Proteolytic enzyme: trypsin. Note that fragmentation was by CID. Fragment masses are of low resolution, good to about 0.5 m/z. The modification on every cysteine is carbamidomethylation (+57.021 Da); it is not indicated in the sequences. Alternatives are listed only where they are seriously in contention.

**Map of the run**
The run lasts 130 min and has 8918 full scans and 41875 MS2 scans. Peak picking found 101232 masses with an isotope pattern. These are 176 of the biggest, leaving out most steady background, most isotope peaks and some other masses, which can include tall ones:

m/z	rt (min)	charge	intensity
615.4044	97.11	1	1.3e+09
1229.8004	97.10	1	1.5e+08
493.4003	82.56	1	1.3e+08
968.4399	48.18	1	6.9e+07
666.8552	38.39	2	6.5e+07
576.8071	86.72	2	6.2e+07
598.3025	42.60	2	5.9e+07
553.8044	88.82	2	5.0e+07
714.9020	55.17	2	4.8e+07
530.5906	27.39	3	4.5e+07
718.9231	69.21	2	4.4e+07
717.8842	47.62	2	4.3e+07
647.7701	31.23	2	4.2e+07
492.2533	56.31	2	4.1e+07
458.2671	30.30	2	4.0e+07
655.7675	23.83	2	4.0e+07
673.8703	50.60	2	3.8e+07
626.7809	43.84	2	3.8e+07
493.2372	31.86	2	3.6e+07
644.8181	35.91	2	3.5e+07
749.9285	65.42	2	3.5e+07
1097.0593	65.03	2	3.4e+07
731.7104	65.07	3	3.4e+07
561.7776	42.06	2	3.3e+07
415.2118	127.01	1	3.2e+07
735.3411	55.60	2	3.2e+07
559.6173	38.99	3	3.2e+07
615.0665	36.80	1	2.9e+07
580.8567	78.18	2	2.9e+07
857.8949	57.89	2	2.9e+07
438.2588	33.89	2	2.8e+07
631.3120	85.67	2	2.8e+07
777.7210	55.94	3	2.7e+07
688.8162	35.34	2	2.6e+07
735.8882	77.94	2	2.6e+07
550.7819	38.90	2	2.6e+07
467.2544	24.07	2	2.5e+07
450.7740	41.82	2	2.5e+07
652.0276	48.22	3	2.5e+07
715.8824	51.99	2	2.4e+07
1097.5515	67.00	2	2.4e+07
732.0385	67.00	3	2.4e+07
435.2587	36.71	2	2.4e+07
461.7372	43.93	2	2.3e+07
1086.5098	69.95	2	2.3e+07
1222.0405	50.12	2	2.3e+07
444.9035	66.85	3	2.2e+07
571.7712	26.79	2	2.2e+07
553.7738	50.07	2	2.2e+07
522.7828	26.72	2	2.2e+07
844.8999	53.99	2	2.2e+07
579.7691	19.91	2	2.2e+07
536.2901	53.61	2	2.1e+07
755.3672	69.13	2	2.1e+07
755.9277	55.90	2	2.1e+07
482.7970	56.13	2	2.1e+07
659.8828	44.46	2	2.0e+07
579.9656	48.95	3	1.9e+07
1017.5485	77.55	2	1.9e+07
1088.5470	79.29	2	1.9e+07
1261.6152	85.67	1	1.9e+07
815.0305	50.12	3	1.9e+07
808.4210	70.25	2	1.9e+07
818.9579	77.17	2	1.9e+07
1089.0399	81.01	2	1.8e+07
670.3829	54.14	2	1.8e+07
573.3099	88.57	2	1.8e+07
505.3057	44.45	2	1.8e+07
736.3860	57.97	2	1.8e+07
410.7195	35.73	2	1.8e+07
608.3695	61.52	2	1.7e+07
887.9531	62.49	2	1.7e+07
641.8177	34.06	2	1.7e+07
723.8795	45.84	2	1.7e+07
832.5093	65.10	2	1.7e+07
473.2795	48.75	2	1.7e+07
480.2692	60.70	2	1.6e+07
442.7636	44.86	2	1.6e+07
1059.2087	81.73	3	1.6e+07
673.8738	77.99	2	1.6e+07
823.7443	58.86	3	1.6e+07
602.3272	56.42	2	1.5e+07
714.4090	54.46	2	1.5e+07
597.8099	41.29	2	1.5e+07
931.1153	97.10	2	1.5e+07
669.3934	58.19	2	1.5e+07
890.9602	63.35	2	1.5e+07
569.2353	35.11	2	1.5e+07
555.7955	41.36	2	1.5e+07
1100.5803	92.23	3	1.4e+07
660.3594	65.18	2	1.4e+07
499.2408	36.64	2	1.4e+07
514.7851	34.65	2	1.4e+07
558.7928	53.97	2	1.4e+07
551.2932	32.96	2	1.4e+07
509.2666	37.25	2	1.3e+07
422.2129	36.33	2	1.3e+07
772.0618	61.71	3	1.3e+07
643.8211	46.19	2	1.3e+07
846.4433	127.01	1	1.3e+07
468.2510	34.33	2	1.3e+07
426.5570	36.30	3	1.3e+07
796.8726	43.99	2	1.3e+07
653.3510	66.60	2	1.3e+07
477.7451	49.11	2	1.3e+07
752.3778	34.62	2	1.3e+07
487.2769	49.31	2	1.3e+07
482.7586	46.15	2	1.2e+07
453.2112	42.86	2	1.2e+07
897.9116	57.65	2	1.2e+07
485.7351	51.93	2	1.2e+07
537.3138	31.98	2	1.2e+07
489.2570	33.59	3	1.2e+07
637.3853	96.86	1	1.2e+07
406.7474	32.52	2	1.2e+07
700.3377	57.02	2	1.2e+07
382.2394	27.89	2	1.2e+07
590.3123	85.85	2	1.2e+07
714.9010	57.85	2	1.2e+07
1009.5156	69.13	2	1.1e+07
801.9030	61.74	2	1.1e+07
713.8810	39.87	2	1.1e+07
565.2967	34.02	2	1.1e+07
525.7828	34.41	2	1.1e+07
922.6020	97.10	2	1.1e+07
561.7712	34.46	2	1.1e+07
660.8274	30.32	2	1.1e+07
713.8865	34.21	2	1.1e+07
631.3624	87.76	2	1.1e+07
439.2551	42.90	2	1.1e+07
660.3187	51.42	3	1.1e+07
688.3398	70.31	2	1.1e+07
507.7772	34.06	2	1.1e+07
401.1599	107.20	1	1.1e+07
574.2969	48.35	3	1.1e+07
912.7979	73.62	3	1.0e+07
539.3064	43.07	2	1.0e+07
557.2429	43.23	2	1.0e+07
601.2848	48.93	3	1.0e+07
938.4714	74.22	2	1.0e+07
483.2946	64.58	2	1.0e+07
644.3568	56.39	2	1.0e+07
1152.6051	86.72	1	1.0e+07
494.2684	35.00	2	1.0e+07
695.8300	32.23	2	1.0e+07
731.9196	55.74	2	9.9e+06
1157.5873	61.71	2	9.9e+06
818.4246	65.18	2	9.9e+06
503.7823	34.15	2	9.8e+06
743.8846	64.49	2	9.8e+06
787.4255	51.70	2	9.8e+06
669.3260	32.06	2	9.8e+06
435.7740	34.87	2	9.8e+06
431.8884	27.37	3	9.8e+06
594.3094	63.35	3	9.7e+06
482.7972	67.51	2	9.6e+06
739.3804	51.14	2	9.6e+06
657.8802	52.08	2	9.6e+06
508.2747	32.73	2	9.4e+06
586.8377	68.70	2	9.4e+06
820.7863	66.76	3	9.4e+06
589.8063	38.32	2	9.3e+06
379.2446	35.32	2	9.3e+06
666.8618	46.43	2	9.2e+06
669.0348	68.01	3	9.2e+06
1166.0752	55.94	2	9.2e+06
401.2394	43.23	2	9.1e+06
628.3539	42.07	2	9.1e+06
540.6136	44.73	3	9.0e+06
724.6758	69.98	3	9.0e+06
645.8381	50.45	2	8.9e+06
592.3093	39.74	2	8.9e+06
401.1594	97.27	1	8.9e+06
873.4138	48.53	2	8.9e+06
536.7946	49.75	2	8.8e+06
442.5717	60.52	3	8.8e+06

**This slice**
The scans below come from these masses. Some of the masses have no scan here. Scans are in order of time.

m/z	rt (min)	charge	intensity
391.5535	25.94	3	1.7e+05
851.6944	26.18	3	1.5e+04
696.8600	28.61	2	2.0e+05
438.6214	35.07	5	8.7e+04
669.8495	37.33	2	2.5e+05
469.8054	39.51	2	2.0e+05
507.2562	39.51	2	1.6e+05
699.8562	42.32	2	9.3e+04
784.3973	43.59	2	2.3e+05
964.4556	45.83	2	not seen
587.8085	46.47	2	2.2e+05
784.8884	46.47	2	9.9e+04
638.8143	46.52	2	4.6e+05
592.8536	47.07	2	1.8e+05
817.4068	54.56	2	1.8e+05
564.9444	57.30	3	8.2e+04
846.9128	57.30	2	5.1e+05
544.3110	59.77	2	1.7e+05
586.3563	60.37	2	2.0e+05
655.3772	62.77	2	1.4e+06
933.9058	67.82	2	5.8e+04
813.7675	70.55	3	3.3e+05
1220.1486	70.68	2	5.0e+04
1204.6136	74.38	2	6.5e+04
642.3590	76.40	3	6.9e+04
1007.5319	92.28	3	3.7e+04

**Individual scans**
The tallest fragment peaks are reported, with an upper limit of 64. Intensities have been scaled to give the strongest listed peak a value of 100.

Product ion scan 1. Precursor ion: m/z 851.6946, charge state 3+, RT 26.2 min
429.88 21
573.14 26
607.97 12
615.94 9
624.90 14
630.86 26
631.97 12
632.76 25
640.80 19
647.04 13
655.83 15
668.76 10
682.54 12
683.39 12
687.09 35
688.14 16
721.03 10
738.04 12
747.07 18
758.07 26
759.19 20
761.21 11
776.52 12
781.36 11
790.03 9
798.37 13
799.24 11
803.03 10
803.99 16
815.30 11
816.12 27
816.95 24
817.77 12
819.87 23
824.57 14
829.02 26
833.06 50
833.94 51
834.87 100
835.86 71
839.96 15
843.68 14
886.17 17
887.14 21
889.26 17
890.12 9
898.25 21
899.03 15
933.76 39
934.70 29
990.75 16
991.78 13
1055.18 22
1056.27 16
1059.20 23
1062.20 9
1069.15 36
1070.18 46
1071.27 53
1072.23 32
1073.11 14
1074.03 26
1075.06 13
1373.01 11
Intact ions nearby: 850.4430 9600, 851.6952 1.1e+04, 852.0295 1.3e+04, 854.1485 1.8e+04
Putative peptide: GGEQQSSSQDAAM(ox)AESSGAANPEAEK - strong, 90%
Marked peaks:
429.88 21 n/a
573.14 26 y5+
607.97 12 n/a
615.94 9 n/a
624.90 14 n/a
630.86 26 y13++
631.97 12 n/a
632.76 25 n/a
640.80 19 n/a
647.04 13 b13++
655.83 15 n/a
668.76 10 n/a
682.54 12 b14++
683.39 12 n/a
687.09 35 y6+
688.14 16 y6+ 13C
721.03 10 n/a
738.04 12 n/a
747.07 18 b15++
758.07 26 y7+
759.19 20 n/a
761.21 11 b8+
776.52 12 n/a
781.36 11 n/a
790.03 9 n/a
798.37 13 n/a
799.24 11 n/a
803.03 10 n/a
803.99 16 n/a
815.30 11 n/a
816.12 27 n/a
816.95 24 n/a
817.77 12 n/a
819.87 23 n/a
824.57 14 n/a
829.02 26 y8+
833.06 50 y17++
833.94 51 b17++
834.87 100 n/a
835.86 71 n/a
839.96 15 n/a
843.68 14 n/a
886.17 17 y9+
887.14 21 n/a
889.26 17 b9+ or b19-H2O++
890.12 9 n/a
898.25 21 b19++
899.03 15 n/a
933.76 39 b20++
934.70 29 n/a
990.75 16 b21++
991.78 13 n/a
1055.18 22 n/a
1056.27 16 n/a
1059.20 23 n/a
1062.20 9 n/a
1069.15 36 n/a
1070.18 46 n/a
1071.27 53 n/a
1072.23 32 n/a
1073.11 14 n/a
1074.03 26 n/a
1075.06 13 n/a
1373.01 11 n/a

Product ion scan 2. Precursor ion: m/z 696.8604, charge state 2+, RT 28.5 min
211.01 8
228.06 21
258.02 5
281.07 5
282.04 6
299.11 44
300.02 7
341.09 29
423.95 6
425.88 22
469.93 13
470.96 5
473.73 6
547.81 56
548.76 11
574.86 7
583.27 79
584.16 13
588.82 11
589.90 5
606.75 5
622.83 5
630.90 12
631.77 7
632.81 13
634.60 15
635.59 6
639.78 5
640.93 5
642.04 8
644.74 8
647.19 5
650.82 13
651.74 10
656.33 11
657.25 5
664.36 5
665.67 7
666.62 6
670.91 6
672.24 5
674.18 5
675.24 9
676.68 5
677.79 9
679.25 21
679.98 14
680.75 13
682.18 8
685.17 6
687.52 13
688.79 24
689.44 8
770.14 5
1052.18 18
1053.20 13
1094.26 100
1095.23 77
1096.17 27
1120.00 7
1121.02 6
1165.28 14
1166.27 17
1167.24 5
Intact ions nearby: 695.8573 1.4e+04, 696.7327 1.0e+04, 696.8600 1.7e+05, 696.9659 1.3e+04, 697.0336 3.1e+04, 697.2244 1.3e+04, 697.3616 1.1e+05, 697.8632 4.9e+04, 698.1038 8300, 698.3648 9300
Putative peptide: NLAPVQEGGGEPPK - moderate, 75%; or NLAPINEGGGEPPK - very weak, 25%
Marked peaks (top candidate):
211.01 8 b2-NH3+
228.06 21 b2+
258.02 5 n/a
281.07 5 b3-H2O+
282.04 6 b3-NH3+
299.11 44 b3+
300.02 7 n/a
341.09 29 y3+
423.95 6 n/a
425.88 22 n/a
469.93 13 y4+
470.96 5 y4+ 13C
473.73 6 n/a
547.81 56 y11++
548.76 11 n/a
574.86 7 n/a
583.27 79 y12++
584.16 13 n/a
588.82 11 n/a
589.90 5 n/a
606.75 5 n/a
622.83 5 n/a
630.90 12 n/a
631.77 7 n/a
632.81 13 n/a
634.60 15 n/a
635.59 6 n/a
639.78 5 y13++
640.93 5 n/a
642.04 8 n/a
644.74 8 n/a
647.19 5 n/a
650.82 13 n/a
651.74 10 n/a
656.33 11 n/a
657.25 5 n/a
664.36 5 n/a
665.67 7 n/a
666.62 6 n/a
670.91 6 n/a
672.24 5 n/a
674.18 5 n/a
675.24 9 n/a
676.68 5 n/a
677.79 9 n/a
679.25 21 n/a
679.98 14 n/a
680.75 13 n/a
682.18 8 n/a
685.17 6 n/a
687.52 13 p-H2O++
688.79 24 n/a
689.44 8 n/a
770.14 5 y8+
1052.18 18 b11+
1053.20 13 b11+ 13C
1094.26 100 y11+
1095.23 77 y11+ 13C
1096.17 27 n/a
1120.00 7 n/a
1121.02 6 n/a
1165.28 14 y12+
1166.27 17 n/a
1167.24 5 n/a

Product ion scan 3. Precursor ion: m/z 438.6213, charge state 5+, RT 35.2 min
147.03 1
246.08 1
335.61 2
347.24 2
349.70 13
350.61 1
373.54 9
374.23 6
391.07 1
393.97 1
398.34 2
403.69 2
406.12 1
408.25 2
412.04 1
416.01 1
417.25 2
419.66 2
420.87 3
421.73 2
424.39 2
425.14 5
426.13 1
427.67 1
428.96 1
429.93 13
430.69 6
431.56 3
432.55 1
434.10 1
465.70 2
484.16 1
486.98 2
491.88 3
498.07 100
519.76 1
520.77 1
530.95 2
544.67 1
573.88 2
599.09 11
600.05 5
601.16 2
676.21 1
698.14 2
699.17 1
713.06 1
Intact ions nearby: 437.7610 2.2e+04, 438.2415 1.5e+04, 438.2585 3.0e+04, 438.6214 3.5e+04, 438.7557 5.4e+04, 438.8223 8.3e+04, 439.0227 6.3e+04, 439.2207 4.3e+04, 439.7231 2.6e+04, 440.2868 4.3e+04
Putative peptide: unknown

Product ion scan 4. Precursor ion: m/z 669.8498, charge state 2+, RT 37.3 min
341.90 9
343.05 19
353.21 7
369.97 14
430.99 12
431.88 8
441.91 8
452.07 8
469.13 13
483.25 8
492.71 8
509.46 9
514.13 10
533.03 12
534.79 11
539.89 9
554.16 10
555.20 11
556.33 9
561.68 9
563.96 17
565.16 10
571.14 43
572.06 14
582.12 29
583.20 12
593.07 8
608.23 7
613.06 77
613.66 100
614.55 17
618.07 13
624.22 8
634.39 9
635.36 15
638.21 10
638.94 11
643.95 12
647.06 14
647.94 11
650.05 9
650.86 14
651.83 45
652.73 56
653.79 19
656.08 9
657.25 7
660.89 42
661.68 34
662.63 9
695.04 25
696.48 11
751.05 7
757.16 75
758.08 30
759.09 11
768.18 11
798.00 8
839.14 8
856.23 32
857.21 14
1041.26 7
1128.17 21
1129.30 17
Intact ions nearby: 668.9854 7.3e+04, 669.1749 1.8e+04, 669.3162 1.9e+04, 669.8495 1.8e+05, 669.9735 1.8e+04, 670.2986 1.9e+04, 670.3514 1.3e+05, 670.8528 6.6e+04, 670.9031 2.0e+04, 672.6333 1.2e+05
Putative peptide: IPSGQVWGGNPAR - very strong, 99%
Marked peaks:
341.90 9 n/a
343.05 19 y3+
353.21 7 n/a
369.97 14 n/a
430.99 12 n/a
431.88 8 n/a
441.91 8 n/a
452.07 8 n/a
469.13 13 n/a
483.25 8 n/a
492.71 8 y9++
509.46 9 n/a
514.13 10 y5+
533.03 12 n/a
534.79 11 n/a
539.89 9 n/a
554.16 10 a6+ or y6-NH3+
555.20 11 n/a
556.33 9 n/a
561.68 9 n/a
563.96 17 n/a
565.16 10 n/a
571.14 43 y6+
572.06 14 y6+ 13C
582.12 29 b6+
583.20 12 b6+ 13C
593.07 8 n/a
608.23 7 n/a
613.06 77 n/a
613.66 100 y12++
614.55 17 n/a
618.07 13 n/a
624.22 8 n/a
634.39 9 n/a
635.36 15 n/a
638.21 10 n/a
638.94 11 n/a
643.95 12 n/a
647.06 14 n/a
647.94 11 n/a
650.05 9 n/a
650.86 14 n/a
651.83 45 n/a
652.73 56 n/a
653.79 19 n/a
656.08 9 n/a
657.25 7 n/a
660.89 42 p-H2O++
661.68 34 n/a
662.63 9 n/a
695.04 25 n/a
696.48 11 n/a
751.05 7 n/a
757.16 75 y7+
758.08 30 y7+ 13C
759.09 11 n/a
768.18 11 b7+
798.00 8 n/a
839.14 8 y8-NH3+
856.23 32 y8+
857.21 14 y8+ 13C
1041.26 7 y10+
1128.17 21 n/a
1129.30 17 n/a

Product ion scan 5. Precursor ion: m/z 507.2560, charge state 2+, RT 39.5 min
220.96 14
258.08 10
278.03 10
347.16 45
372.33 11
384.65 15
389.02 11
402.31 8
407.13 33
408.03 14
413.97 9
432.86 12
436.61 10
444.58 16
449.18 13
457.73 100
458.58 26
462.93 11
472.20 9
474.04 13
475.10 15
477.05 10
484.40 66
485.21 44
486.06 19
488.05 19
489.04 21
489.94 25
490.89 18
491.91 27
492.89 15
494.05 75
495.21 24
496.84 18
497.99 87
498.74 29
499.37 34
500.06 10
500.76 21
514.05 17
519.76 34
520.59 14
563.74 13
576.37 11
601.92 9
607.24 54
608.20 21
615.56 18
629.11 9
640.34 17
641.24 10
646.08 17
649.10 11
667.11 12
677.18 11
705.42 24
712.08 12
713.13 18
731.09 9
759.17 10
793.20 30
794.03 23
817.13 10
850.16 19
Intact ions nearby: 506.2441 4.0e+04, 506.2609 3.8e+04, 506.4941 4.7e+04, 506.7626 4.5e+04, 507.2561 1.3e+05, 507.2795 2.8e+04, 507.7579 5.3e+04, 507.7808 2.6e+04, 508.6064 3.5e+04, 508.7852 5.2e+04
Putative peptide: YGGELFTAR - very strong, 99%
Marked peaks:
220.96 14 b2+
258.08 10 n/a
278.03 10 b3+
347.16 45 y3+
372.33 11 n/a
384.65 15 n/a
389.02 11 b4-H2O+
402.31 8 n/a
407.13 33 b4+
408.03 14 n/a
413.97 9 n/a
432.86 12 n/a
436.61 10 n/a
444.58 16 n/a
449.18 13 n/a
457.73 100 n/a
458.58 26 n/a
462.93 11 n/a
472.20 9 n/a
474.04 13 n/a
475.10 15 n/a
477.05 10 n/a
484.40 66 n/a
485.21 44 n/a
486.06 19 n/a
488.05 19 n/a
489.04 21 n/a
489.94 25 n/a
490.89 18 n/a
491.91 27 n/a
492.89 15 n/a
494.05 75 y4+
495.21 24 y4+ 13C
496.84 18 n/a
497.99 87 p-H2O++
498.74 29 n/a
499.37 34 n/a
500.06 10 n/a
500.76 21 n/a
514.05 17 n/a
519.76 34 n/a
520.59 14 n/a
563.74 13 n/a
576.37 11 n/a
601.92 9 n/a
607.24 54 y5+
608.20 21 y5+ 13C
615.56 18 n/a
629.11 9 n/a
640.34 17 n/a
641.24 10 n/a
646.08 17 n/a
649.10 11 b6-H2O+
667.11 12 b6+
677.18 11 n/a
705.42 24 n/a
712.08 12 n/a
713.13 18 n/a
731.09 9 n/a
759.17 10 n/a
793.20 30 y7+
794.03 23 n/a
817.13 10 n/a
850.16 19 y8+

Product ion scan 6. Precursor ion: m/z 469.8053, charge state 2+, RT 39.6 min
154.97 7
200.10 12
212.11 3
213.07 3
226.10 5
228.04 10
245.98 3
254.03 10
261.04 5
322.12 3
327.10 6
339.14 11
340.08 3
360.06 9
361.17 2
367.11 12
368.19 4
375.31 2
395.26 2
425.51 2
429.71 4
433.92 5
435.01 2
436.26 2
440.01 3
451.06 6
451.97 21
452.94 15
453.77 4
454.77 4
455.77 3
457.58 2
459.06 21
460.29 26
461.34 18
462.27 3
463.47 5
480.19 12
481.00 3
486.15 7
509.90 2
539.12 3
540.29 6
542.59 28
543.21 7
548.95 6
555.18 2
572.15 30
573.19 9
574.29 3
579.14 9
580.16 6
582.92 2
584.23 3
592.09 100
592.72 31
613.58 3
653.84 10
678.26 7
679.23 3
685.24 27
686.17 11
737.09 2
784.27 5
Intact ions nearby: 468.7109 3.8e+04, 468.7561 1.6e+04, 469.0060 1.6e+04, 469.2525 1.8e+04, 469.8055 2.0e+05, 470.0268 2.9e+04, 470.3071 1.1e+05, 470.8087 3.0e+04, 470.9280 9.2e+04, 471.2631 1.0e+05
Putative peptide: GPVILVVNK - very strong, 99%
Marked peaks:
154.97 7 b2+
200.10 12 n/a
212.11 3 n/a
213.07 3 n/a
226.10 5 n/a
228.04 10 n/a
245.98 3 n/a
254.03 10 b3+
261.04 5 y2+
322.12 3 n/a
327.10 6 n/a
339.14 11 n/a
340.08 3 n/a
360.06 9 y3+
361.17 2 y3+ 13C
367.11 12 b4+
368.19 4 b4+ 13C
375.31 2 n/a
395.26 2 n/a
425.51 2 n/a
429.71 4 n/a
433.92 5 n/a
435.01 2 n/a
436.26 2 n/a
440.01 3 n/a
451.06 6 n/a
451.97 21 n/a
452.94 15 n/a
453.77 4 n/a
454.77 4 n/a
455.77 3 n/a
457.58 2 n/a
459.06 21 y4+
460.29 26 n/a
461.34 18 n/a
462.27 3 n/a
463.47 5 n/a
480.19 12 b5+
481.00 3 b5+ 13C
486.15 7 n/a
509.90 2 n/a
539.12 3 n/a
540.29 6 n/a
542.59 28 n/a
543.21 7 n/a
548.95 6 n/a
555.18 2 y5-NH3+
572.15 30 y5+
573.19 9 y5+ 13C
574.29 3 n/a
579.14 9 b6+
580.16 6 n/a
582.92 2 n/a
584.23 3 n/a
592.09 100 n/a
592.72 31 n/a
613.58 3 n/a
653.84 10 n/a
678.26 7 b7+
679.23 3 b7+ 13C
685.24 27 y6+
686.17 11 y6+ 13C
737.09 2 n/a
784.27 5 y7+

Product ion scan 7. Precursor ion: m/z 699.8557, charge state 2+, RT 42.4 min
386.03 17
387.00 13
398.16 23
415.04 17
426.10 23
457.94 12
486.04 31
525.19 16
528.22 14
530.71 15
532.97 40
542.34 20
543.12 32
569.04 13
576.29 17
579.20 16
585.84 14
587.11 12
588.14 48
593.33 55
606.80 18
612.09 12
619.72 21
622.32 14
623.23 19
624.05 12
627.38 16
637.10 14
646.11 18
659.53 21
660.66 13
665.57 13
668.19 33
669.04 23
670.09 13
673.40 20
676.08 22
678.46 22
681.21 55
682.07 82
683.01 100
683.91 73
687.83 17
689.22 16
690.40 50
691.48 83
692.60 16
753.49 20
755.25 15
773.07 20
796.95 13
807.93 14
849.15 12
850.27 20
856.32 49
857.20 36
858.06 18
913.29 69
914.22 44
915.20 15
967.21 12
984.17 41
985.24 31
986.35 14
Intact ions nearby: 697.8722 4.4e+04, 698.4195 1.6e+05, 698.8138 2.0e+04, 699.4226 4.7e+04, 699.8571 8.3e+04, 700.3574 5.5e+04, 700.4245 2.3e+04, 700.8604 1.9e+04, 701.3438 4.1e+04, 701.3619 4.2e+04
Putative peptide: ADEVAGPLLM(ox)RPN - very strong, 99%
Marked peaks:
386.03 17 y3+
387.00 13 n/a
398.16 23 n/a
415.04 17 b4+
426.10 23 n/a
457.94 12 n/a
486.04 31 b5+
525.19 16 n/a
528.22 14 n/a
530.71 15 n/a
532.97 40 y4+
542.34 20 y10++
543.12 32 b6+
569.04 13 n/a
576.29 17 n/a
579.20 16 n/a
585.84 14 n/a
587.11 12 n/a
588.14 48 n/a
593.33 55 n/a
606.80 18 y11++
612.09 12 n/a
619.72 21 n/a
622.32 14 n/a
623.23 19 n/a
624.05 12 n/a
627.38 16 n/a
637.10 14 n/a
646.11 18 y5+
659.53 21 n/a
660.66 13 n/a
665.57 13 n/a
668.19 33 n/a
669.04 23 n/a
670.09 13 n/a
673.40 20 n/a
676.08 22 n/a
678.46 22 n/a
681.21 55 n/a
682.07 82 n/a
683.01 100 n/a
683.91 73 n/a
687.83 17 n/a
689.22 16 n/a
690.40 50 p-H2O++
691.48 83 n/a
692.60 16 n/a
753.49 20 n/a
755.25 15 n/a
773.07 20 n/a
796.95 13 n/a
807.93 14 n/a
849.15 12 n/a
850.27 20 n/a
856.32 49 y7+
857.20 36 n/a
858.06 18 n/a
913.29 69 y8+
914.22 44 y8+ 13C
915.20 15 n/a
967.21 12 n/a
984.17 41 y9+
985.24 31 y9+ 13C
986.35 14 n/a

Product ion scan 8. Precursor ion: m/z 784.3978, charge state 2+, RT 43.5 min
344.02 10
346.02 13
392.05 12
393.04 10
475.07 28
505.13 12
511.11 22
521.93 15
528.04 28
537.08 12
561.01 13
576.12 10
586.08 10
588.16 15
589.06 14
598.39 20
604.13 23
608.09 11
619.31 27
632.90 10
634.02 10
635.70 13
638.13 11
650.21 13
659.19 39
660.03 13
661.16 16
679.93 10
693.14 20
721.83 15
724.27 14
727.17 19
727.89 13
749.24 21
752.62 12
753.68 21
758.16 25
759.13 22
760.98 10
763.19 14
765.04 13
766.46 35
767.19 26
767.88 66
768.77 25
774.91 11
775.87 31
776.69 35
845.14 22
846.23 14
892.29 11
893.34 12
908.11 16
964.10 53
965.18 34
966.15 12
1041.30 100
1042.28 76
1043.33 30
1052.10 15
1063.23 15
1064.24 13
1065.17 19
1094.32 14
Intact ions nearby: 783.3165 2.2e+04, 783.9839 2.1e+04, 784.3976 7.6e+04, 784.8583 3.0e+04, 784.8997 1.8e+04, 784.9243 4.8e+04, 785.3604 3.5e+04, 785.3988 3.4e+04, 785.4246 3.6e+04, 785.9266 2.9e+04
Putative peptide: EYVIVGGGNAAGYAAR - strong, 90%
Marked peaks:
344.02 10 n/a
346.02 13 n/a
392.05 12 b3+
393.04 10 n/a
475.07 28 n/a
505.13 12 b4+
511.11 22 n/a
521.93 15 n/a
528.04 28 n/a
537.08 12 y5+
561.01 13 n/a
576.12 10 a5+
586.08 10 b5-H2O+
588.16 15 n/a
589.06 14 n/a
598.39 20 n/a
604.13 23 b5+
608.09 11 y6+
619.31 27 n/a
632.90 10 n/a
634.02 10 n/a
635.70 13 n/a
638.13 11 n/a
650.21 13 n/a
659.19 39 n/a
660.03 13 n/a
661.16 16 b6+
679.93 10 n/a
693.14 20 n/a
721.83 15 n/a
724.27 14 n/a
727.17 19 n/a
727.89 13 n/a
749.24 21 n/a
752.62 12 n/a
753.68 21 n/a
758.16 25 n/a
759.13 22 n/a
760.98 10 n/a
763.19 14 n/a
765.04 13 n/a
766.46 35 n/a
767.19 26 n/a
767.88 66 n/a
768.77 25 n/a
774.91 11 n/a
775.87 31 n/a
776.69 35 n/a
845.14 22 n/a
846.23 14 n/a
892.29 11 n/a
893.34 12 n/a
908.11 16 n/a
964.10 53 y11+
965.18 34 y11+ 13C
966.15 12 n/a
1041.30 100 n/a
1042.28 76 n/a
1043.33 30 n/a
1052.10 15 n/a
1063.23 15 y12+
1064.24 13 n/a
1065.17 19 n/a
1094.32 14 n/a

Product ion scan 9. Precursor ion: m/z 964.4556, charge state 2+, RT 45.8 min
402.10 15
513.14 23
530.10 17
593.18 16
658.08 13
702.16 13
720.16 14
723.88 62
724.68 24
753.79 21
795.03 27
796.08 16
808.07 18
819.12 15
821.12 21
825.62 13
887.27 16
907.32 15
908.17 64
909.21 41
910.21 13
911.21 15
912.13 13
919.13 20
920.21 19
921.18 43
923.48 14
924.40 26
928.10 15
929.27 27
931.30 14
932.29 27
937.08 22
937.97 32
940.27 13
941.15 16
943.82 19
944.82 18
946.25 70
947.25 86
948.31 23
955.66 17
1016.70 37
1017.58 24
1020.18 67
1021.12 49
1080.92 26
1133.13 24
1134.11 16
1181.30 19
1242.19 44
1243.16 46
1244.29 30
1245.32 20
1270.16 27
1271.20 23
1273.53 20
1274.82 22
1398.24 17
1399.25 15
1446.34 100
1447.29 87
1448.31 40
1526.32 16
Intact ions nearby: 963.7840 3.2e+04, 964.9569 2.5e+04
Putative peptide: DATQEIHLPDYDQPASK - very strong, 99%
Marked peaks:
402.10 15 y4+
513.14 23 n/a
530.10 17 y5+
593.18 16 n/a
658.08 13 b6+
702.16 13 n/a
720.16 14 n/a
723.88 62 n/a
724.68 24 n/a
753.79 21 n/a
795.03 27 b7+
796.08 16 b7+ 13C
808.07 18 y7+
819.12 15 n/a
821.12 21 n/a
825.62 13 n/a
887.27 16 n/a
907.32 15 n/a
908.17 64 b8+
909.21 41 b8+ 13C
910.21 13 n/a
911.21 15 n/a
912.13 13 n/a
919.13 20 n/a
920.21 19 n/a
921.18 43 n/a
923.48 14 n/a
924.40 26 n/a
928.10 15 n/a
929.27 27 n/a
931.30 14 n/a
932.29 27 n/a
937.08 22 n/a
937.97 32 n/a
940.27 13 n/a
941.15 16 n/a
943.82 19 n/a
944.82 18 n/a
946.25 70 n/a
947.25 86 n/a
948.31 23 n/a
955.66 17 n/a
1016.70 37 n/a
1017.58 24 n/a
1020.18 67 y9+
1021.12 49 y9+ 13C
1080.92 26 n/a
1133.13 24 y10+
1134.11 16 y10+ 13C
1181.30 19 n/a
1242.19 44 n/a
1243.16 46 n/a
1244.29 30 n/a
1245.32 20 n/a
1270.16 27 y11+
1271.20 23 y11+ 13C
1273.53 20 n/a
1274.82 22 n/a
1398.24 17 b12+
1399.25 15 b12+ 13C
1446.34 100 n/a
1447.29 87 n/a
1448.31 40 n/a
1526.32 16 b13+

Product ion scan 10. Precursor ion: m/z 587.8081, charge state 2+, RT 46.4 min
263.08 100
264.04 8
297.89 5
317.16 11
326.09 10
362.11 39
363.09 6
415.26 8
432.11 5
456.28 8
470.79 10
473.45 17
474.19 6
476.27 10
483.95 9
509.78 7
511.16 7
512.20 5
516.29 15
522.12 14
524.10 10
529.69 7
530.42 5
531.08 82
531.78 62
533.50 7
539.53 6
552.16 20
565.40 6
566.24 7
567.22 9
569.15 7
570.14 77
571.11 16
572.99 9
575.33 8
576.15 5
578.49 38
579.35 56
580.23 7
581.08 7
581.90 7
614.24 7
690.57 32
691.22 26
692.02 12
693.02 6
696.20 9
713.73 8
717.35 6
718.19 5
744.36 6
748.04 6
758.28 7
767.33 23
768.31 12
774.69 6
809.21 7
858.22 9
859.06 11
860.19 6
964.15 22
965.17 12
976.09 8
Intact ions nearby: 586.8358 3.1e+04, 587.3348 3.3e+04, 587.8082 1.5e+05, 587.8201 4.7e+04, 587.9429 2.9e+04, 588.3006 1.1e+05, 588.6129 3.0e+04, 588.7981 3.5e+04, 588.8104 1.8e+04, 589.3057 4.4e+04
Putative peptide: unassigned

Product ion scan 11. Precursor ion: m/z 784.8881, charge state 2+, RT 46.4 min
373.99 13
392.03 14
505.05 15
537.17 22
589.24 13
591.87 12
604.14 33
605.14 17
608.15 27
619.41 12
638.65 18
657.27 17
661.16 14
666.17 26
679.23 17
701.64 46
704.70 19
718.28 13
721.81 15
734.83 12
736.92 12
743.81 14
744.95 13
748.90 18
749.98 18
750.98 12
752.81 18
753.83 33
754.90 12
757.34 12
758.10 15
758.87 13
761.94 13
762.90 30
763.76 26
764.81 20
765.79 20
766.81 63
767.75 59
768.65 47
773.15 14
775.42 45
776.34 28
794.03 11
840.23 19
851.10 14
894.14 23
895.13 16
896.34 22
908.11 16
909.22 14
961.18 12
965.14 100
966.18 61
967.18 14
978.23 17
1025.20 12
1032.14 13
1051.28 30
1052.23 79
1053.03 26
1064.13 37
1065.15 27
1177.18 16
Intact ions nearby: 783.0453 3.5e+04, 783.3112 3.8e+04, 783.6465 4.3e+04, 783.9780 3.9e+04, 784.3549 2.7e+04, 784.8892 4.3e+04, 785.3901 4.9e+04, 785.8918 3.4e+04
Against scan 8, the neutral mass is about 0.98 Da heavier. Shared peaks include that scan's b3+, b4+, b5+, b6+, y5+ and y6+.
Putative peptide: EYVIVGGGN(deam)AAGYAAR - very strong, 99%
Marked peaks:
373.99 13 b3-H2O+
392.03 14 b3+
505.05 15 b4+
537.17 22 y5+
589.24 13 y13++
591.87 12 n/a
604.14 33 b5+
605.14 17 b5+ 13C
608.15 27 y6+
619.41 12 n/a
638.65 18 y14++
657.27 17 n/a
661.16 14 b6+
666.17 26 n/a
679.23 17 y7+
701.64 46 n/a
704.70 19 n/a
718.28 13 b7+
721.81 15 n/a
734.83 12 n/a
736.92 12 n/a
743.81 14 n/a
744.95 13 n/a
748.90 18 n/a
749.98 18 n/a
750.98 12 n/a
752.81 18 n/a
753.83 33 n/a
754.90 12 n/a
757.34 12 n/a
758.10 15 n/a
758.87 13 n/a
761.94 13 n/a
762.90 30 n/a
763.76 26 n/a
764.81 20 n/a
765.79 20 n/a
766.81 63 n/a
767.75 59 n/a
768.65 47 n/a
773.15 14 n/a
775.42 45 n/a
776.34 28 n/a
794.03 11 y8+
840.23 19 n/a
851.10 14 y9+
894.14 23 n/a
895.13 16 n/a
896.34 22 n/a
908.11 16 y10+
909.22 14 n/a
961.18 12 b10+
965.14 100 y11+
966.18 61 y11+ 13C
967.18 14 n/a
978.23 17 n/a
1025.20 12 n/a
1032.14 13 n/a
1051.28 30 n/a
1052.23 79 n/a
1053.03 26 n/a
1064.13 37 y12+
1065.15 27 y12+ 13C
1177.18 16 n/a

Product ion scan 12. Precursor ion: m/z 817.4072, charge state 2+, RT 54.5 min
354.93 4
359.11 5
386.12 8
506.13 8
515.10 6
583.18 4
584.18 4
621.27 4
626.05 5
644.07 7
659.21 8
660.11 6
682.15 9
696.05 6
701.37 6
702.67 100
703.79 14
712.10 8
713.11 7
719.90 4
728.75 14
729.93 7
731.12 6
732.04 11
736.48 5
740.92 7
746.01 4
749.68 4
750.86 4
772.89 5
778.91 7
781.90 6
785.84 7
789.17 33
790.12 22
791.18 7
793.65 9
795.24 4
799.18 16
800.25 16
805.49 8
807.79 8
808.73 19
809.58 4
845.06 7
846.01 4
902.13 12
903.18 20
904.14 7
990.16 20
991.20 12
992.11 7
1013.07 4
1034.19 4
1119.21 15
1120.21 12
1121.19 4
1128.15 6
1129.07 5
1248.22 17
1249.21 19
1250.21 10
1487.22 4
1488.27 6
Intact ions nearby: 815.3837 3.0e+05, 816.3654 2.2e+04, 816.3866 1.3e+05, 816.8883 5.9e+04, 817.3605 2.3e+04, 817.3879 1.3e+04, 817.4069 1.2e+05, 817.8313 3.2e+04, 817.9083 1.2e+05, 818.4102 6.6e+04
Putative peptide: SGGAIEESNPADFIVK - very strong, 99%
Marked peaks:
354.93 4 n/a
359.11 5 y3+
386.12 8 n/a
506.13 8 y4+
515.10 6 b6+
583.18 4 n/a
584.18 4 n/a
621.27 4 y5+
626.05 5 b7-H2O+
644.07 7 b7+
659.21 8 n/a
660.11 6 n/a
682.15 9 n/a
696.05 6 n/a
701.37 6 n/a
702.67 100 n/a
703.79 14 n/a
712.10 8 n/a
713.11 7 n/a
719.90 4 n/a
728.75 14 n/a
729.93 7 n/a
731.12 6 n/a
732.04 11 n/a
736.48 5 n/a
740.92 7 n/a
746.01 4 n/a
749.68 4 n/a
750.86 4 n/a
772.89 5 n/a
778.91 7 n/a
781.90 6 n/a
785.84 7 n/a
789.17 33 y7+
790.12 22 y7+ 13C
791.18 7 n/a
793.65 9 n/a
795.24 4 n/a
799.18 16 n/a
800.25 16 n/a
805.49 8 n/a
807.79 8 n/a
808.73 19 n/a
809.58 4 n/a
845.06 7 b9+
846.01 4 b9+ 13C
902.13 12 n/a
903.18 20 y8+
904.14 7 y8+ 13C
990.16 20 y9+
991.20 12 y9+ 13C
992.11 7 n/a
1013.07 4 b11+
1034.19 4 n/a
1119.21 15 y10+
1120.21 12 y10+ 13C
1121.19 4 n/a
1128.15 6 b12+
1129.07 5 n/a
1248.22 17 y11+
1249.21 19 n/a
1250.21 10 n/a
1487.22 4 b15+
1488.27 6 n/a

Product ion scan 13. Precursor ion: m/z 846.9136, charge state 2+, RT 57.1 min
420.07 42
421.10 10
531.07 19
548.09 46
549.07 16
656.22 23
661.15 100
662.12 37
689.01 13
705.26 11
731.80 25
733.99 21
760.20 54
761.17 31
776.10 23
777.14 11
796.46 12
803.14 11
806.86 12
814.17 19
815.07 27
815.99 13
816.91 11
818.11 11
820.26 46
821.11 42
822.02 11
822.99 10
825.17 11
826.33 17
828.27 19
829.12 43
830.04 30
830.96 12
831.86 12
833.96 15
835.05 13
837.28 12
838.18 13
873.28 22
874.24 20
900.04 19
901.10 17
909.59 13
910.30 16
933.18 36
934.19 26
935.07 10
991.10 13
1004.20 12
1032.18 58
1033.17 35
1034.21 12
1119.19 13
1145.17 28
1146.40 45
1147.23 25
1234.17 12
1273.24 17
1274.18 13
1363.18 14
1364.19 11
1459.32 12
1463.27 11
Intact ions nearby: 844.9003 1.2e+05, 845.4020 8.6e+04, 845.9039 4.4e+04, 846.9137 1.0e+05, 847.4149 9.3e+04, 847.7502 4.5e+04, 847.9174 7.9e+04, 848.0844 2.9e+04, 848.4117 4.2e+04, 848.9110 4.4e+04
Putative peptide: VMVEDDMLVIQGESK - very strong, 99%
Marked peaks:
420.07 42 y4+
421.10 10 y4+ 13C
531.07 19 y5-NH3+
548.09 46 y5+
549.07 16 y5+ 13C
656.22 23 n/a
661.15 100 y6+
662.12 37 y6+ 13C
689.01 13 b6+
705.26 11 n/a
731.80 25 y13++
733.99 21 n/a
760.20 54 y7+
761.17 31 y7+ 13C
776.10 23 n/a
777.14 11 n/a
796.46 12 n/a
803.14 11 n/a
806.86 12 n/a
814.17 19 n/a
815.07 27 n/a
815.99 13 n/a
816.91 11 n/a
818.11 11 n/a
820.26 46 b7+
821.11 42 n/a
822.02 11 n/a
822.99 10 n/a
825.17 11 n/a
826.33 17 n/a
828.27 19 n/a
829.12 43 n/a
830.04 30 n/a
830.96 12 n/a
831.86 12 n/a
833.96 15 n/a
835.05 13 n/a
837.28 12 n/a
838.18 13 n/a
873.28 22 y8+
874.24 20 n/a
900.04 19 n/a
901.10 17 n/a
909.59 13 n/a
910.30 16 n/a
933.18 36 b8+
934.19 26 b8+ 13C
935.07 10 n/a
991.10 13 n/a
1004.20 12 y9+ or a9+
1032.18 58 b9+
1033.17 35 b9+ 13C
1034.21 12 n/a
1119.19 13 n/a
1145.17 28 n/a
1146.40 45 n/a
1147.23 25 n/a
1234.17 12 n/a
1273.24 17 n/a
1274.18 13 n/a
1363.18 14 n/a
1364.19 11 n/a
1459.32 12 n/a
1463.27 11 n/a

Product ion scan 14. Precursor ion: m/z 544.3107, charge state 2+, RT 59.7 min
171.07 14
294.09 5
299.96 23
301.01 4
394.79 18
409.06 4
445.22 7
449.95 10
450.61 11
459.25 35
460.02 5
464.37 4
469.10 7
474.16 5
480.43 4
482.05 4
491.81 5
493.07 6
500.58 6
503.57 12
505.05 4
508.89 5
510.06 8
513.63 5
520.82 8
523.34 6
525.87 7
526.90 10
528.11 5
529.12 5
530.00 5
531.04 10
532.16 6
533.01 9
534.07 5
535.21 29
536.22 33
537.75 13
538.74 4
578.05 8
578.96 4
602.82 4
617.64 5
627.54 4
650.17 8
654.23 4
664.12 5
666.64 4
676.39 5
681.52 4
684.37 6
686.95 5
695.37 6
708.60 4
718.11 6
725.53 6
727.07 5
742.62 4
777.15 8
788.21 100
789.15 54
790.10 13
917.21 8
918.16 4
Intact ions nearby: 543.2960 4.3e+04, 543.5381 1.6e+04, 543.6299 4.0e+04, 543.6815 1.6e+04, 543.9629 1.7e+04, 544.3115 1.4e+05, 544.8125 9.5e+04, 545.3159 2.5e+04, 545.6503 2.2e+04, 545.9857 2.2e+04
Putative peptide: GLEPIGNIFK - moderate, 65%
Marked peaks:
171.07 14 b2+
294.09 5 y2+
299.96 23 b3+
301.01 4 n/a
394.79 18 y7++
409.06 4 n/a
445.22 7 n/a
449.95 10 n/a
450.61 11 n/a
459.25 35 y8++
460.02 5 n/a
464.37 4 n/a
469.10 7 n/a
474.16 5 n/a
480.43 4 n/a
482.05 4 n/a
491.81 5 n/a
493.07 6 n/a
500.58 6 n/a
503.57 12 n/a
505.05 4 n/a
508.89 5 n/a
510.06 8 b5+
513.63 5 n/a
520.82 8 y4+
523.34 6 n/a
525.87 7 n/a
526.90 10 n/a
528.11 5 n/a
529.12 5 n/a
530.00 5 n/a
531.04 10 n/a
532.16 6 n/a
533.01 9 n/a
534.07 5 n/a
535.21 29 p-H2O++
536.22 33 p-NH3++
537.75 13 n/a
538.74 4 n/a
578.05 8 y5+
578.96 4 y5+ 13C
602.82 4 n/a
617.64 5 n/a
627.54 4 n/a
650.17 8 n/a
654.23 4 n/a
664.12 5 b7-NH3+
666.64 4 n/a
676.39 5 n/a
681.52 4 n/a
684.37 6 n/a
686.95 5 n/a
695.37 6 n/a
708.60 4 n/a
718.11 6 n/a
725.53 6 n/a
727.07 5 n/a
742.62 4 n/a
777.15 8 b8-NH3+
788.21 100 y7+
789.15 54 y7+ 13C
790.10 13 n/a
917.21 8 y8+
918.16 4 y8+ 13C

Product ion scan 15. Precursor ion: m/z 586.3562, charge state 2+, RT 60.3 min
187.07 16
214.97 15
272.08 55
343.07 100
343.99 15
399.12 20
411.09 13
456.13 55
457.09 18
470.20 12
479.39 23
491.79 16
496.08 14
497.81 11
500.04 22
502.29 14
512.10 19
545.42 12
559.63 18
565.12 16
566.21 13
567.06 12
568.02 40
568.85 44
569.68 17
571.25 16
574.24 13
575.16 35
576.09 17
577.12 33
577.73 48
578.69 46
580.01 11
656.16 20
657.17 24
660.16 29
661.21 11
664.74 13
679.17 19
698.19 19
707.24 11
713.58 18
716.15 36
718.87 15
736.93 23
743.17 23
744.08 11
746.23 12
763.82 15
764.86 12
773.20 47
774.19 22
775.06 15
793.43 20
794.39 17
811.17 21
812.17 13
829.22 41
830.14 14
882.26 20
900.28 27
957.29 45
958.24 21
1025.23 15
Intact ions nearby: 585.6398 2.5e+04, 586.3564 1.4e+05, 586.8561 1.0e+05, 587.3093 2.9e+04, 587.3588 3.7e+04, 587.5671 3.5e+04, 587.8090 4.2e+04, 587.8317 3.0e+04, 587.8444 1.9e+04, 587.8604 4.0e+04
Putative peptide: TITLSSIIAPR - very strong, 99%
Marked peaks:
187.07 16 n/a
214.97 15 b2+
272.08 55 y2+
343.07 100 y3+
343.99 15 n/a
399.12 20 n/a
411.09 13 b4-H2O+
456.13 55 y4+
457.09 18 y4+ 13C
470.20 12 n/a
479.39 23 n/a
491.79 16 n/a
496.08 14 n/a
497.81 11 n/a
500.04 22 n/a
502.29 14 n/a
512.10 19 n/a
545.42 12 n/a
559.63 18 n/a
565.12 16 n/a
566.21 13 n/a
567.06 12 n/a
568.02 40 n/a
568.85 44 n/a
569.68 17 n/a
571.25 16 n/a
574.24 13 n/a
575.16 35 n/a
576.09 17 n/a
577.12 33 p-H2O++
577.73 48 n/a
578.69 46 n/a
580.01 11 n/a
656.16 20 y6+
657.17 24 n/a
660.16 29 n/a
661.21 11 n/a
664.74 13 n/a
679.17 19 n/a
698.19 19 b7-H2O+
707.24 11 n/a
713.58 18 n/a
716.15 36 b7+
718.87 15 n/a
736.93 23 n/a
743.17 23 y7+
744.08 11 y7+ 13C
746.23 12 n/a
763.82 15 n/a
764.86 12 n/a
773.20 47 n/a
774.19 22 n/a
775.06 15 n/a
793.43 20 n/a
794.39 17 n/a
811.17 21 b8-H2O+
812.17 13 b8-H2O+ 13C
829.22 41 b8+
830.14 14 b8+ 13C
882.26 20 b9-H2O+
900.28 27 b9+
957.29 45 y9+
958.24 21 y9+ 13C
1025.23 15 n/a

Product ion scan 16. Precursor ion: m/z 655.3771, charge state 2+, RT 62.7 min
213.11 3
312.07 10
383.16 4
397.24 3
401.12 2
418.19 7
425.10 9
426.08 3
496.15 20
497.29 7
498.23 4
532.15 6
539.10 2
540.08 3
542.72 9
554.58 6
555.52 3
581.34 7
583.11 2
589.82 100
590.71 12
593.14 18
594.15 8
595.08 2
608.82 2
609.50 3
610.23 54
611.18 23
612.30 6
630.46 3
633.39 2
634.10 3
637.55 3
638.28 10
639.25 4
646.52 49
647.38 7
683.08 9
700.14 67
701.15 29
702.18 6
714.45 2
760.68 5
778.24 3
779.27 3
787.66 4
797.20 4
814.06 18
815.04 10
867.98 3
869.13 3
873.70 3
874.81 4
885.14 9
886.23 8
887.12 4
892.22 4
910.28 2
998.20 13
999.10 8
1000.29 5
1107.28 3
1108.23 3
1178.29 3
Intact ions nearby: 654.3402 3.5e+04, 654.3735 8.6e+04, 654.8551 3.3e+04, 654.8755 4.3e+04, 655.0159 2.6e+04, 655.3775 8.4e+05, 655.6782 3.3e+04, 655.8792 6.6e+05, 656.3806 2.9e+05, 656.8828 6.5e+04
Putative peptide: VLVIANPANTNAL - very strong, 99%
Marked peaks:
213.11 3 b2+
312.07 10 b3+
383.16 4 n/a
397.24 3 n/a
401.12 2 n/a
418.19 7 n/a
425.10 9 b4+
426.08 3 b4+ 13C
496.15 20 b5+
497.29 7 b5+ 13C
498.23 4 n/a
532.15 6 y5+
539.10 2 n/a
540.08 3 n/a
542.72 9 n/a
554.58 6 n/a
555.52 3 n/a
581.34 7 n/a
583.11 2 n/a
589.82 100 n/a
590.71 12 n/a
593.14 18 b6-NH3+
594.15 8 b6-NH3+ 13C
595.08 2 n/a
608.82 2 n/a
609.50 3 n/a
610.23 54 b6+
611.18 23 b6+ 13C
612.30 6 n/a
630.46 3 n/a
633.39 2 n/a
634.10 3 n/a
637.55 3 n/a
638.28 10 n/a
639.25 4 n/a
646.52 49 p-H2O++
647.38 7 n/a
683.08 9 y7-NH3+
700.14 67 y7+
701.15 29 y7+ 13C
702.18 6 n/a
714.45 2 n/a
760.68 5 n/a
778.24 3 b8+
779.27 3 n/a
787.66 4 n/a
797.20 4 y8-NH3+
814.06 18 y8+
815.04 10 y8+ 13C
867.98 3 n/a
869.13 3 n/a
873.70 3 n/a
874.81 4 n/a
885.14 9 y9+
886.23 8 n/a
887.12 4 n/a
892.22 4 b9+
910.28 2 n/a
998.20 13 y10+
999.10 8 y10+ 13C
1000.29 5 n/a
1107.28 3 b11+
1108.23 3 n/a
1178.29 3 n/a

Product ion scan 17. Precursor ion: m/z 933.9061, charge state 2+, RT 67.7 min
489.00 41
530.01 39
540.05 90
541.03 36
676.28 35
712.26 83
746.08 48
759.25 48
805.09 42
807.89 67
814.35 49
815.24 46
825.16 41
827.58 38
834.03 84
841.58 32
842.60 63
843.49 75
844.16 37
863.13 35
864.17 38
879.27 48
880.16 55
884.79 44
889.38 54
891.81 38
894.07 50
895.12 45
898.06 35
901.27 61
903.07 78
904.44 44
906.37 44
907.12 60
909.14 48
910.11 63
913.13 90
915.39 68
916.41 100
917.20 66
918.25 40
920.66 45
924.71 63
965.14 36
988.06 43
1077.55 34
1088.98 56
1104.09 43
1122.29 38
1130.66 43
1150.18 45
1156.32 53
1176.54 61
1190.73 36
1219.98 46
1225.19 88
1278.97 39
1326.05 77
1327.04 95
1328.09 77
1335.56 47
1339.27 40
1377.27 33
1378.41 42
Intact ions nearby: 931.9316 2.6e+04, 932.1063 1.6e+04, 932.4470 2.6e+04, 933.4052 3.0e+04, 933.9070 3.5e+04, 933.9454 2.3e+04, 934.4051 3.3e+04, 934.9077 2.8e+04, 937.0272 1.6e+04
Putative peptide: EPEALPAGNPMDNSGFGY picked at isotope +1 - very weak, 30%
Marked peaks:
489.00 41 n/a
530.01 39 y5+
540.05 90 b5+
541.03 36 b5+ 13C
676.28 35 n/a
712.26 83 n/a
746.08 48 n/a
759.25 48 y7+
805.09 42 n/a
807.89 67 n/a
814.35 49 n/a
815.24 46 n/a
825.16 41 n/a
827.58 38 n/a
834.03 84 n/a
841.58 32 n/a
842.60 63 n/a
843.49 75 n/a
844.16 37 n/a
863.13 35 n/a
864.17 38 n/a
879.27 48 b9+
880.16 55 n/a
884.79 44 n/a
889.38 54 n/a
891.81 38 n/a
894.07 50 n/a
895.12 45 n/a
898.06 35 n/a
901.27 61 n/a
903.07 78 n/a
904.44 44 n/a
906.37 44 n/a
907.12 60 n/a
909.14 48 n/a
910.11 63 n/a
913.13 90 n/a
915.39 68 n/a
916.41 100 n/a
917.20 66 n/a
918.25 40 n/a
920.66 45 n/a
924.71 63 n/a
965.14 36 n/a
988.06 43 n/a
1077.55 34 n/a
1088.98 56 n/a
1104.09 43 n/a
1122.29 38 n/a
1130.66 43 n/a
1150.18 45 n/a
1156.32 53 n/a
1176.54 61 n/a
1190.73 36 n/a
1219.98 46 n/a
1225.19 88 n/a
1278.97 39 n/a
1326.05 77 n/a
1327.04 95 n/a
1328.09 77 n/a
1335.56 47 n/a
1339.27 40 n/a
1377.27 33 n/a
1378.41 42 n/a

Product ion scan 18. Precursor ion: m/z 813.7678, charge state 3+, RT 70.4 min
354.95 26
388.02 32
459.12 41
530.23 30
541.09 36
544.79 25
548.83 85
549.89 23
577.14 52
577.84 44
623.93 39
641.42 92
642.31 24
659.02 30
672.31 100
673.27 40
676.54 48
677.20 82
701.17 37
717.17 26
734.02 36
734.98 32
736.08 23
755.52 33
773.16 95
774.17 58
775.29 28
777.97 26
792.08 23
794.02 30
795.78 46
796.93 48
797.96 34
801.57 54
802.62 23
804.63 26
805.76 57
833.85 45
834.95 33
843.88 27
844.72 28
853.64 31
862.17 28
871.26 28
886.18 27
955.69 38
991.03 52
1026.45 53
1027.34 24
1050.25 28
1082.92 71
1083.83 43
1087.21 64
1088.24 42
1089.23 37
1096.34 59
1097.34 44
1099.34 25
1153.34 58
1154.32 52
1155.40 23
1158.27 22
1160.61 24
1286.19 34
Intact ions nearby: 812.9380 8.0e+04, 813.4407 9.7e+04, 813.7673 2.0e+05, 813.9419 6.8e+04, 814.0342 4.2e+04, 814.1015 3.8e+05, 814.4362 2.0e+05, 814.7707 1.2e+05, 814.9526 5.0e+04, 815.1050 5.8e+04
Putative peptide: LQVGN(deam)GFVDGVAQGPLINEAAIQK - strong, 85%
Marked peaks:
354.95 26 n/a
388.02 32 y3+
459.12 41 y4+
530.23 30 y5+
541.09 36 n/a
544.79 25 n/a
548.83 85 n/a
549.89 23 n/a
577.14 52 n/a
577.84 44 n/a
623.93 39 n/a
641.42 92 y12++
642.31 24 n/a
659.02 30 y6+
672.31 100 b14++
673.27 40 n/a
676.54 48 n/a
677.20 82 y13++
701.17 37 n/a
717.17 26 b7+
734.02 36 n/a
734.98 32 n/a
736.08 23 n/a
755.52 33 n/a
773.16 95 y7+
774.17 58 y7+ 13C
775.29 28 n/a
777.97 26 n/a
792.08 23 n/a
794.02 30 n/a
795.78 46 n/a
796.93 48 n/a
797.96 34 n/a
801.57 54 n/a
802.62 23 n/a
804.63 26 n/a
805.76 57 n/a
833.85 45 b17++
834.95 33 n/a
843.88 27 n/a
844.72 28 n/a
853.64 31 n/a
862.17 28 y17++
871.26 28 n/a
886.18 27 y8+
955.69 38 b19++
991.03 52 b20++
1026.45 53 b21++
1027.34 24 n/a
1050.25 28 y21++
1082.92 71 b22++
1083.83 43 n/a
1087.21 64 b11+
1088.24 42 b11+ 13C
1089.23 37 n/a
1096.34 59 y10+
1097.34 44 y10+ 13C
1099.34 25 y22++
1153.34 58 y11+
1154.32 52 y11+ 13C
1155.40 23 n/a
1158.27 22 b12+
1160.61 24 n/a
1286.19 34 n/a

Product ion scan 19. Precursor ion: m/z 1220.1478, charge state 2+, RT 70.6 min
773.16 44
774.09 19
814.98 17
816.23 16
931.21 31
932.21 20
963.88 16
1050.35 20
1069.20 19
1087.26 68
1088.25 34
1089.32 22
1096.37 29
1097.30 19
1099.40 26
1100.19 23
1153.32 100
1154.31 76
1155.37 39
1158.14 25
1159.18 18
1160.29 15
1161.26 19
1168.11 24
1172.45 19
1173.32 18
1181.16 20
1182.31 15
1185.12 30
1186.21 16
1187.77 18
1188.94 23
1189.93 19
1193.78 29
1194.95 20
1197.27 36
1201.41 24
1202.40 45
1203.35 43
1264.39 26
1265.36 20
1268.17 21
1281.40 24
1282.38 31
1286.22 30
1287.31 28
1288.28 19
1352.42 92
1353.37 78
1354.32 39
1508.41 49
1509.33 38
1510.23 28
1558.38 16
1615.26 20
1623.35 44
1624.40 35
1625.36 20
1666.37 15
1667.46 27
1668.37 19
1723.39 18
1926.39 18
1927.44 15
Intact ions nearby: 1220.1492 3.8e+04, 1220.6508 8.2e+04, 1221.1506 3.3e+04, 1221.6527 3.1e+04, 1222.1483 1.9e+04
Same neutral mass as scan 18, at another charge and at about the same time. Recurring here: that scan's b11+, b12+, y7+, y10+, y11+ and y22++.
Putative peptide: LQVGN(deam)GFVDGVAQGPLINEAAIQK - moderate, 80%
Marked peaks:
773.16 44 y7+
774.09 19 y7+ 13C
814.98 17 n/a
816.23 16 n/a
931.21 31 b9+
932.21 20 b9+ 13C
963.88 16 y19++
1050.35 20 n/a
1069.20 19 b11-H2O+
1087.26 68 b11+
1088.25 34 b11+ 13C
1089.32 22 n/a
1096.37 29 y10+
1097.30 19 y10+ 13C
1099.40 26 y22++
1100.19 23 n/a
1153.32 100 y11+
1154.31 76 y11+ 13C
1155.37 39 n/a
1158.14 25 b12+
1159.18 18 b12+ 13C
1160.29 15 n/a
1161.26 19 n/a
1168.11 24 n/a
1172.45 19 n/a
1173.32 18 n/a
1181.16 20 n/a
1182.31 15 n/a
1185.12 30 n/a
1186.21 16 n/a
1187.77 18 n/a
1188.94 23 n/a
1189.93 19 n/a
1193.78 29 n/a
1194.95 20 n/a
1197.27 36 n/a
1201.41 24 n/a
1202.40 45 n/a
1203.35 43 n/a
1264.39 26 y12-NH3+
1265.36 20 y12-NH3+ 13C
1268.17 21 n/a
1281.40 24 y12+
1282.38 31 n/a
1286.22 30 b13+
1287.31 28 b13+ 13C
1288.28 19 n/a
1352.42 92 y13+
1353.37 78 y13+ 13C
1354.32 39 n/a
1508.41 49 y15+
1509.33 38 y15+ 13C
1510.23 28 n/a
1558.38 16 n/a
1615.26 20 n/a
1623.35 44 n/a
1624.40 35 n/a
1625.36 20 n/a
1666.37 15 n/a
1667.46 27 n/a
1668.37 19 n/a
1723.39 18 n/a
1926.39 18 n/a
1927.44 15 n/a

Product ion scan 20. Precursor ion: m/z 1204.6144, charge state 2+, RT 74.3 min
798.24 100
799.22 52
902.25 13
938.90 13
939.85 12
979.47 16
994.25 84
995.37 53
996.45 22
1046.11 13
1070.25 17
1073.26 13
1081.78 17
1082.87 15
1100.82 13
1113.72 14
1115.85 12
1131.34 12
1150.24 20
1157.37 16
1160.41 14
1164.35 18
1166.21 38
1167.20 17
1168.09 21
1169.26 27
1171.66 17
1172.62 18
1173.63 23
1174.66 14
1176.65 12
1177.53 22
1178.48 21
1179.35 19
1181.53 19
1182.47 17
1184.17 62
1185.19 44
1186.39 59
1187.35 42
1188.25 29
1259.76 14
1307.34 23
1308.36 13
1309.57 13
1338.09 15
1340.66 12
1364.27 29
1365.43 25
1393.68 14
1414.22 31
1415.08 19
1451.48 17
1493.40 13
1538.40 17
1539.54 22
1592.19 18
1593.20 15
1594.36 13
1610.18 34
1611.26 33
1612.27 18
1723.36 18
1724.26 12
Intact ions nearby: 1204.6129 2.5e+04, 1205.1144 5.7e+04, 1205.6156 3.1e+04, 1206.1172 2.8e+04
Putative peptide: GYMVSFGQSSGTPDPVPLSAIAVK - strong, 90%
Marked peaks:
798.24 100 y8+
799.22 52 y8+ 13C
902.25 13 n/a
938.90 13 n/a
939.85 12 n/a
979.47 16 y20++
994.25 84 y10+
995.37 53 y10+ 13C
996.45 22 n/a
1046.11 13 n/a
1070.25 17 n/a
1073.26 13 a11+
1081.78 17 n/a
1082.87 15 n/a
1100.82 13 n/a
1113.72 14 n/a
1115.85 12 n/a
1131.34 12 n/a
1150.24 20 n/a
1157.37 16 n/a
1160.41 14 n/a
1164.35 18 n/a
1166.21 38 n/a
1167.20 17 n/a
1168.09 21 n/a
1169.26 27 n/a
1171.66 17 n/a
1172.62 18 n/a
1173.63 23 n/a
1174.66 14 n/a
1176.65 12 n/a
1177.53 22 n/a
1178.48 21 n/a
1179.35 19 n/a
1181.53 19 n/a
1182.47 17 n/a
1184.17 62 b12-H2O+
1185.19 44 b12-H2O+ 13C
1186.39 59 n/a
1187.35 42 n/a
1188.25 29 n/a
1259.76 14 n/a
1307.34 23 y13+
1308.36 13 y13+ 13C
1309.57 13 n/a
1338.09 15 n/a
1340.66 12 n/a
1364.27 29 n/a
1365.43 25 n/a
1393.68 14 n/a
1414.22 31 b14+
1415.08 19 b14+ 13C
1451.48 17 y15+
1493.40 13 b15-H2O+
1538.40 17 y16+
1539.54 22 n/a
1592.19 18 n/a
1593.20 15 n/a
1594.36 13 n/a
1610.18 34 n/a
1611.26 33 n/a
1612.27 18 n/a
1723.36 18 n/a
1724.26 12 n/a

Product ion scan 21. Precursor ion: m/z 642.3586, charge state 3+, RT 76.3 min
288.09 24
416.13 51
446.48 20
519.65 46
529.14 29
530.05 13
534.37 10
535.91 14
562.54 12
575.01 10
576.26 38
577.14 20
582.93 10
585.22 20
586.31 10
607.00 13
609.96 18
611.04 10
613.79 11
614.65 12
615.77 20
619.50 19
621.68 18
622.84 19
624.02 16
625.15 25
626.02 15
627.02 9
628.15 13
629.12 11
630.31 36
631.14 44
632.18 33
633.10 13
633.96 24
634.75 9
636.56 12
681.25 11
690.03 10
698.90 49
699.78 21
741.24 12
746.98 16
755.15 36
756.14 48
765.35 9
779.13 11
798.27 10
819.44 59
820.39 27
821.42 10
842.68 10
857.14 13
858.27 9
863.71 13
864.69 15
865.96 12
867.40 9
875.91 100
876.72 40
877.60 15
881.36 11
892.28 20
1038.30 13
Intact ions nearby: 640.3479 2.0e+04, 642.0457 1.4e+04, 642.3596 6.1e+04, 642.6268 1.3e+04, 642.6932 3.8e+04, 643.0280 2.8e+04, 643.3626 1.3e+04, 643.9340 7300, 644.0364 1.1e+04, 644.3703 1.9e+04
Putative peptide: SHIVAAVENFTNLLQIR - moderate, 75%
Marked peaks:
288.09 24 y2+
416.13 51 y3+
446.48 20 n/a
519.65 46 n/a
529.14 29 y4+
530.05 13 y4+ 13C
534.37 10 n/a
535.91 14 n/a
562.54 12 n/a
575.01 10 n/a
576.26 38 b11-H2O++
577.14 20 n/a
582.93 10 n/a
585.22 20 b11++
586.31 10 n/a
607.00 13 n/a
609.96 18 n/a
611.04 10 n/a
613.79 11 n/a
614.65 12 n/a
615.77 20 n/a
619.50 19 n/a
621.68 18 n/a
622.84 19 n/a
624.02 16 n/a
625.15 25 n/a
626.02 15 n/a
627.02 9 n/a
628.15 13 n/a
629.12 11 n/a
630.31 36 n/a
631.14 44 n/a
632.18 33 n/a
633.10 13 n/a
633.96 24 n/a
634.75 9 n/a
636.56 12 p-H2O+++
681.25 11 n/a
690.03 10 n/a
698.90 49 b13++
699.78 21 n/a
741.24 12 n/a
746.98 16 n/a
755.15 36 b14++
756.14 48 y6+
765.35 9 n/a
779.13 11 n/a
798.27 10 n/a
819.44 59 b15++
820.39 27 n/a
821.42 10 n/a
842.68 10 n/a
857.14 13 n/a
858.27 9 n/a
863.71 13 n/a
864.69 15 n/a
865.96 12 n/a
867.40 9 n/a
875.91 100 b16++
876.72 40 n/a
877.60 15 n/a
881.36 11 n/a
892.28 20 n/a
1038.30 13 n/a

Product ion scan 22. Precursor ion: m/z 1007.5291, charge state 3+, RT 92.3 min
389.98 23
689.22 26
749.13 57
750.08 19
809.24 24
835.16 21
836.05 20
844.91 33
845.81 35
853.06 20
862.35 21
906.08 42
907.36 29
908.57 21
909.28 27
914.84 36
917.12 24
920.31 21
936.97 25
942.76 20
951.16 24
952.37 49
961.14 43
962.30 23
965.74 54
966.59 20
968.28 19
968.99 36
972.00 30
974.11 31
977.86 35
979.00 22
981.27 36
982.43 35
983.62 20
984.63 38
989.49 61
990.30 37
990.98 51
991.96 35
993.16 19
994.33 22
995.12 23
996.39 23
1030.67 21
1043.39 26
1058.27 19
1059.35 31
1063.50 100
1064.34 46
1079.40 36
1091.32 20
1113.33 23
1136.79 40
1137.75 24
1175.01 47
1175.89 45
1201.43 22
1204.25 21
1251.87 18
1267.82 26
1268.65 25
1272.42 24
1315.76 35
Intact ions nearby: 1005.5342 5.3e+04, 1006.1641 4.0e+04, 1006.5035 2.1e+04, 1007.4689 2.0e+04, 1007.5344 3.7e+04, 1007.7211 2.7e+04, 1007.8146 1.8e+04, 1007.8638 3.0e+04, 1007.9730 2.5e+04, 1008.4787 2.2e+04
Putative peptide: unassigned

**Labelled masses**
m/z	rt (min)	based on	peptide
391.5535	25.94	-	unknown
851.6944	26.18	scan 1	GGEQQSSSQDAAM(ox)AESSGAANPEAEK
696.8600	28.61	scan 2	NLAPVQEGGGEPPK (uncertain)
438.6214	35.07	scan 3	unknown
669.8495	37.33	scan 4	IPSGQVWGGNPAR
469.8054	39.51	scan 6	GPVILVVNK
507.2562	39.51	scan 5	YGGELFTAR
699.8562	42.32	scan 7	ADEVAGPLLM(ox)RPN
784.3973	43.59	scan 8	EYVIVGGGNAAGYAAR
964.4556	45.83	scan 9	DATQEIHLPDYDQPASK
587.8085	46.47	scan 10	unknown
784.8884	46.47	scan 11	EYVIVGGGN(deam)AAGYAAR
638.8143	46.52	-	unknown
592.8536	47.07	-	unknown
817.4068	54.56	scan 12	SGGAIEESNPADFIVK
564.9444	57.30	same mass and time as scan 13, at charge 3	VMVEDDMLVIQGESK
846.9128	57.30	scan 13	VMVEDDMLVIQGESK
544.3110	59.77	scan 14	GLEPIGNIFK (uncertain)
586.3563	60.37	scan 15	TITLSSIIAPR
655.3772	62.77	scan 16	VLVIANPANTNAL
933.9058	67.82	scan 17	EPEALPAGNPMDNSGFGY picked at isotope +1 (only a guess)
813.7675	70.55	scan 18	LQVGN(deam)GFVDGVAQGPLINEAAIQK
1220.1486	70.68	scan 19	LQVGN(deam)GFVDGVAQGPLINEAAIQK (uncertain)
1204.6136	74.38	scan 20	GYMVSFGQSSGTPDPVPLSAIAVK
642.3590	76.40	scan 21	SHIVAAVENFTNLLQIR (uncertain)
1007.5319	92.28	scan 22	unknown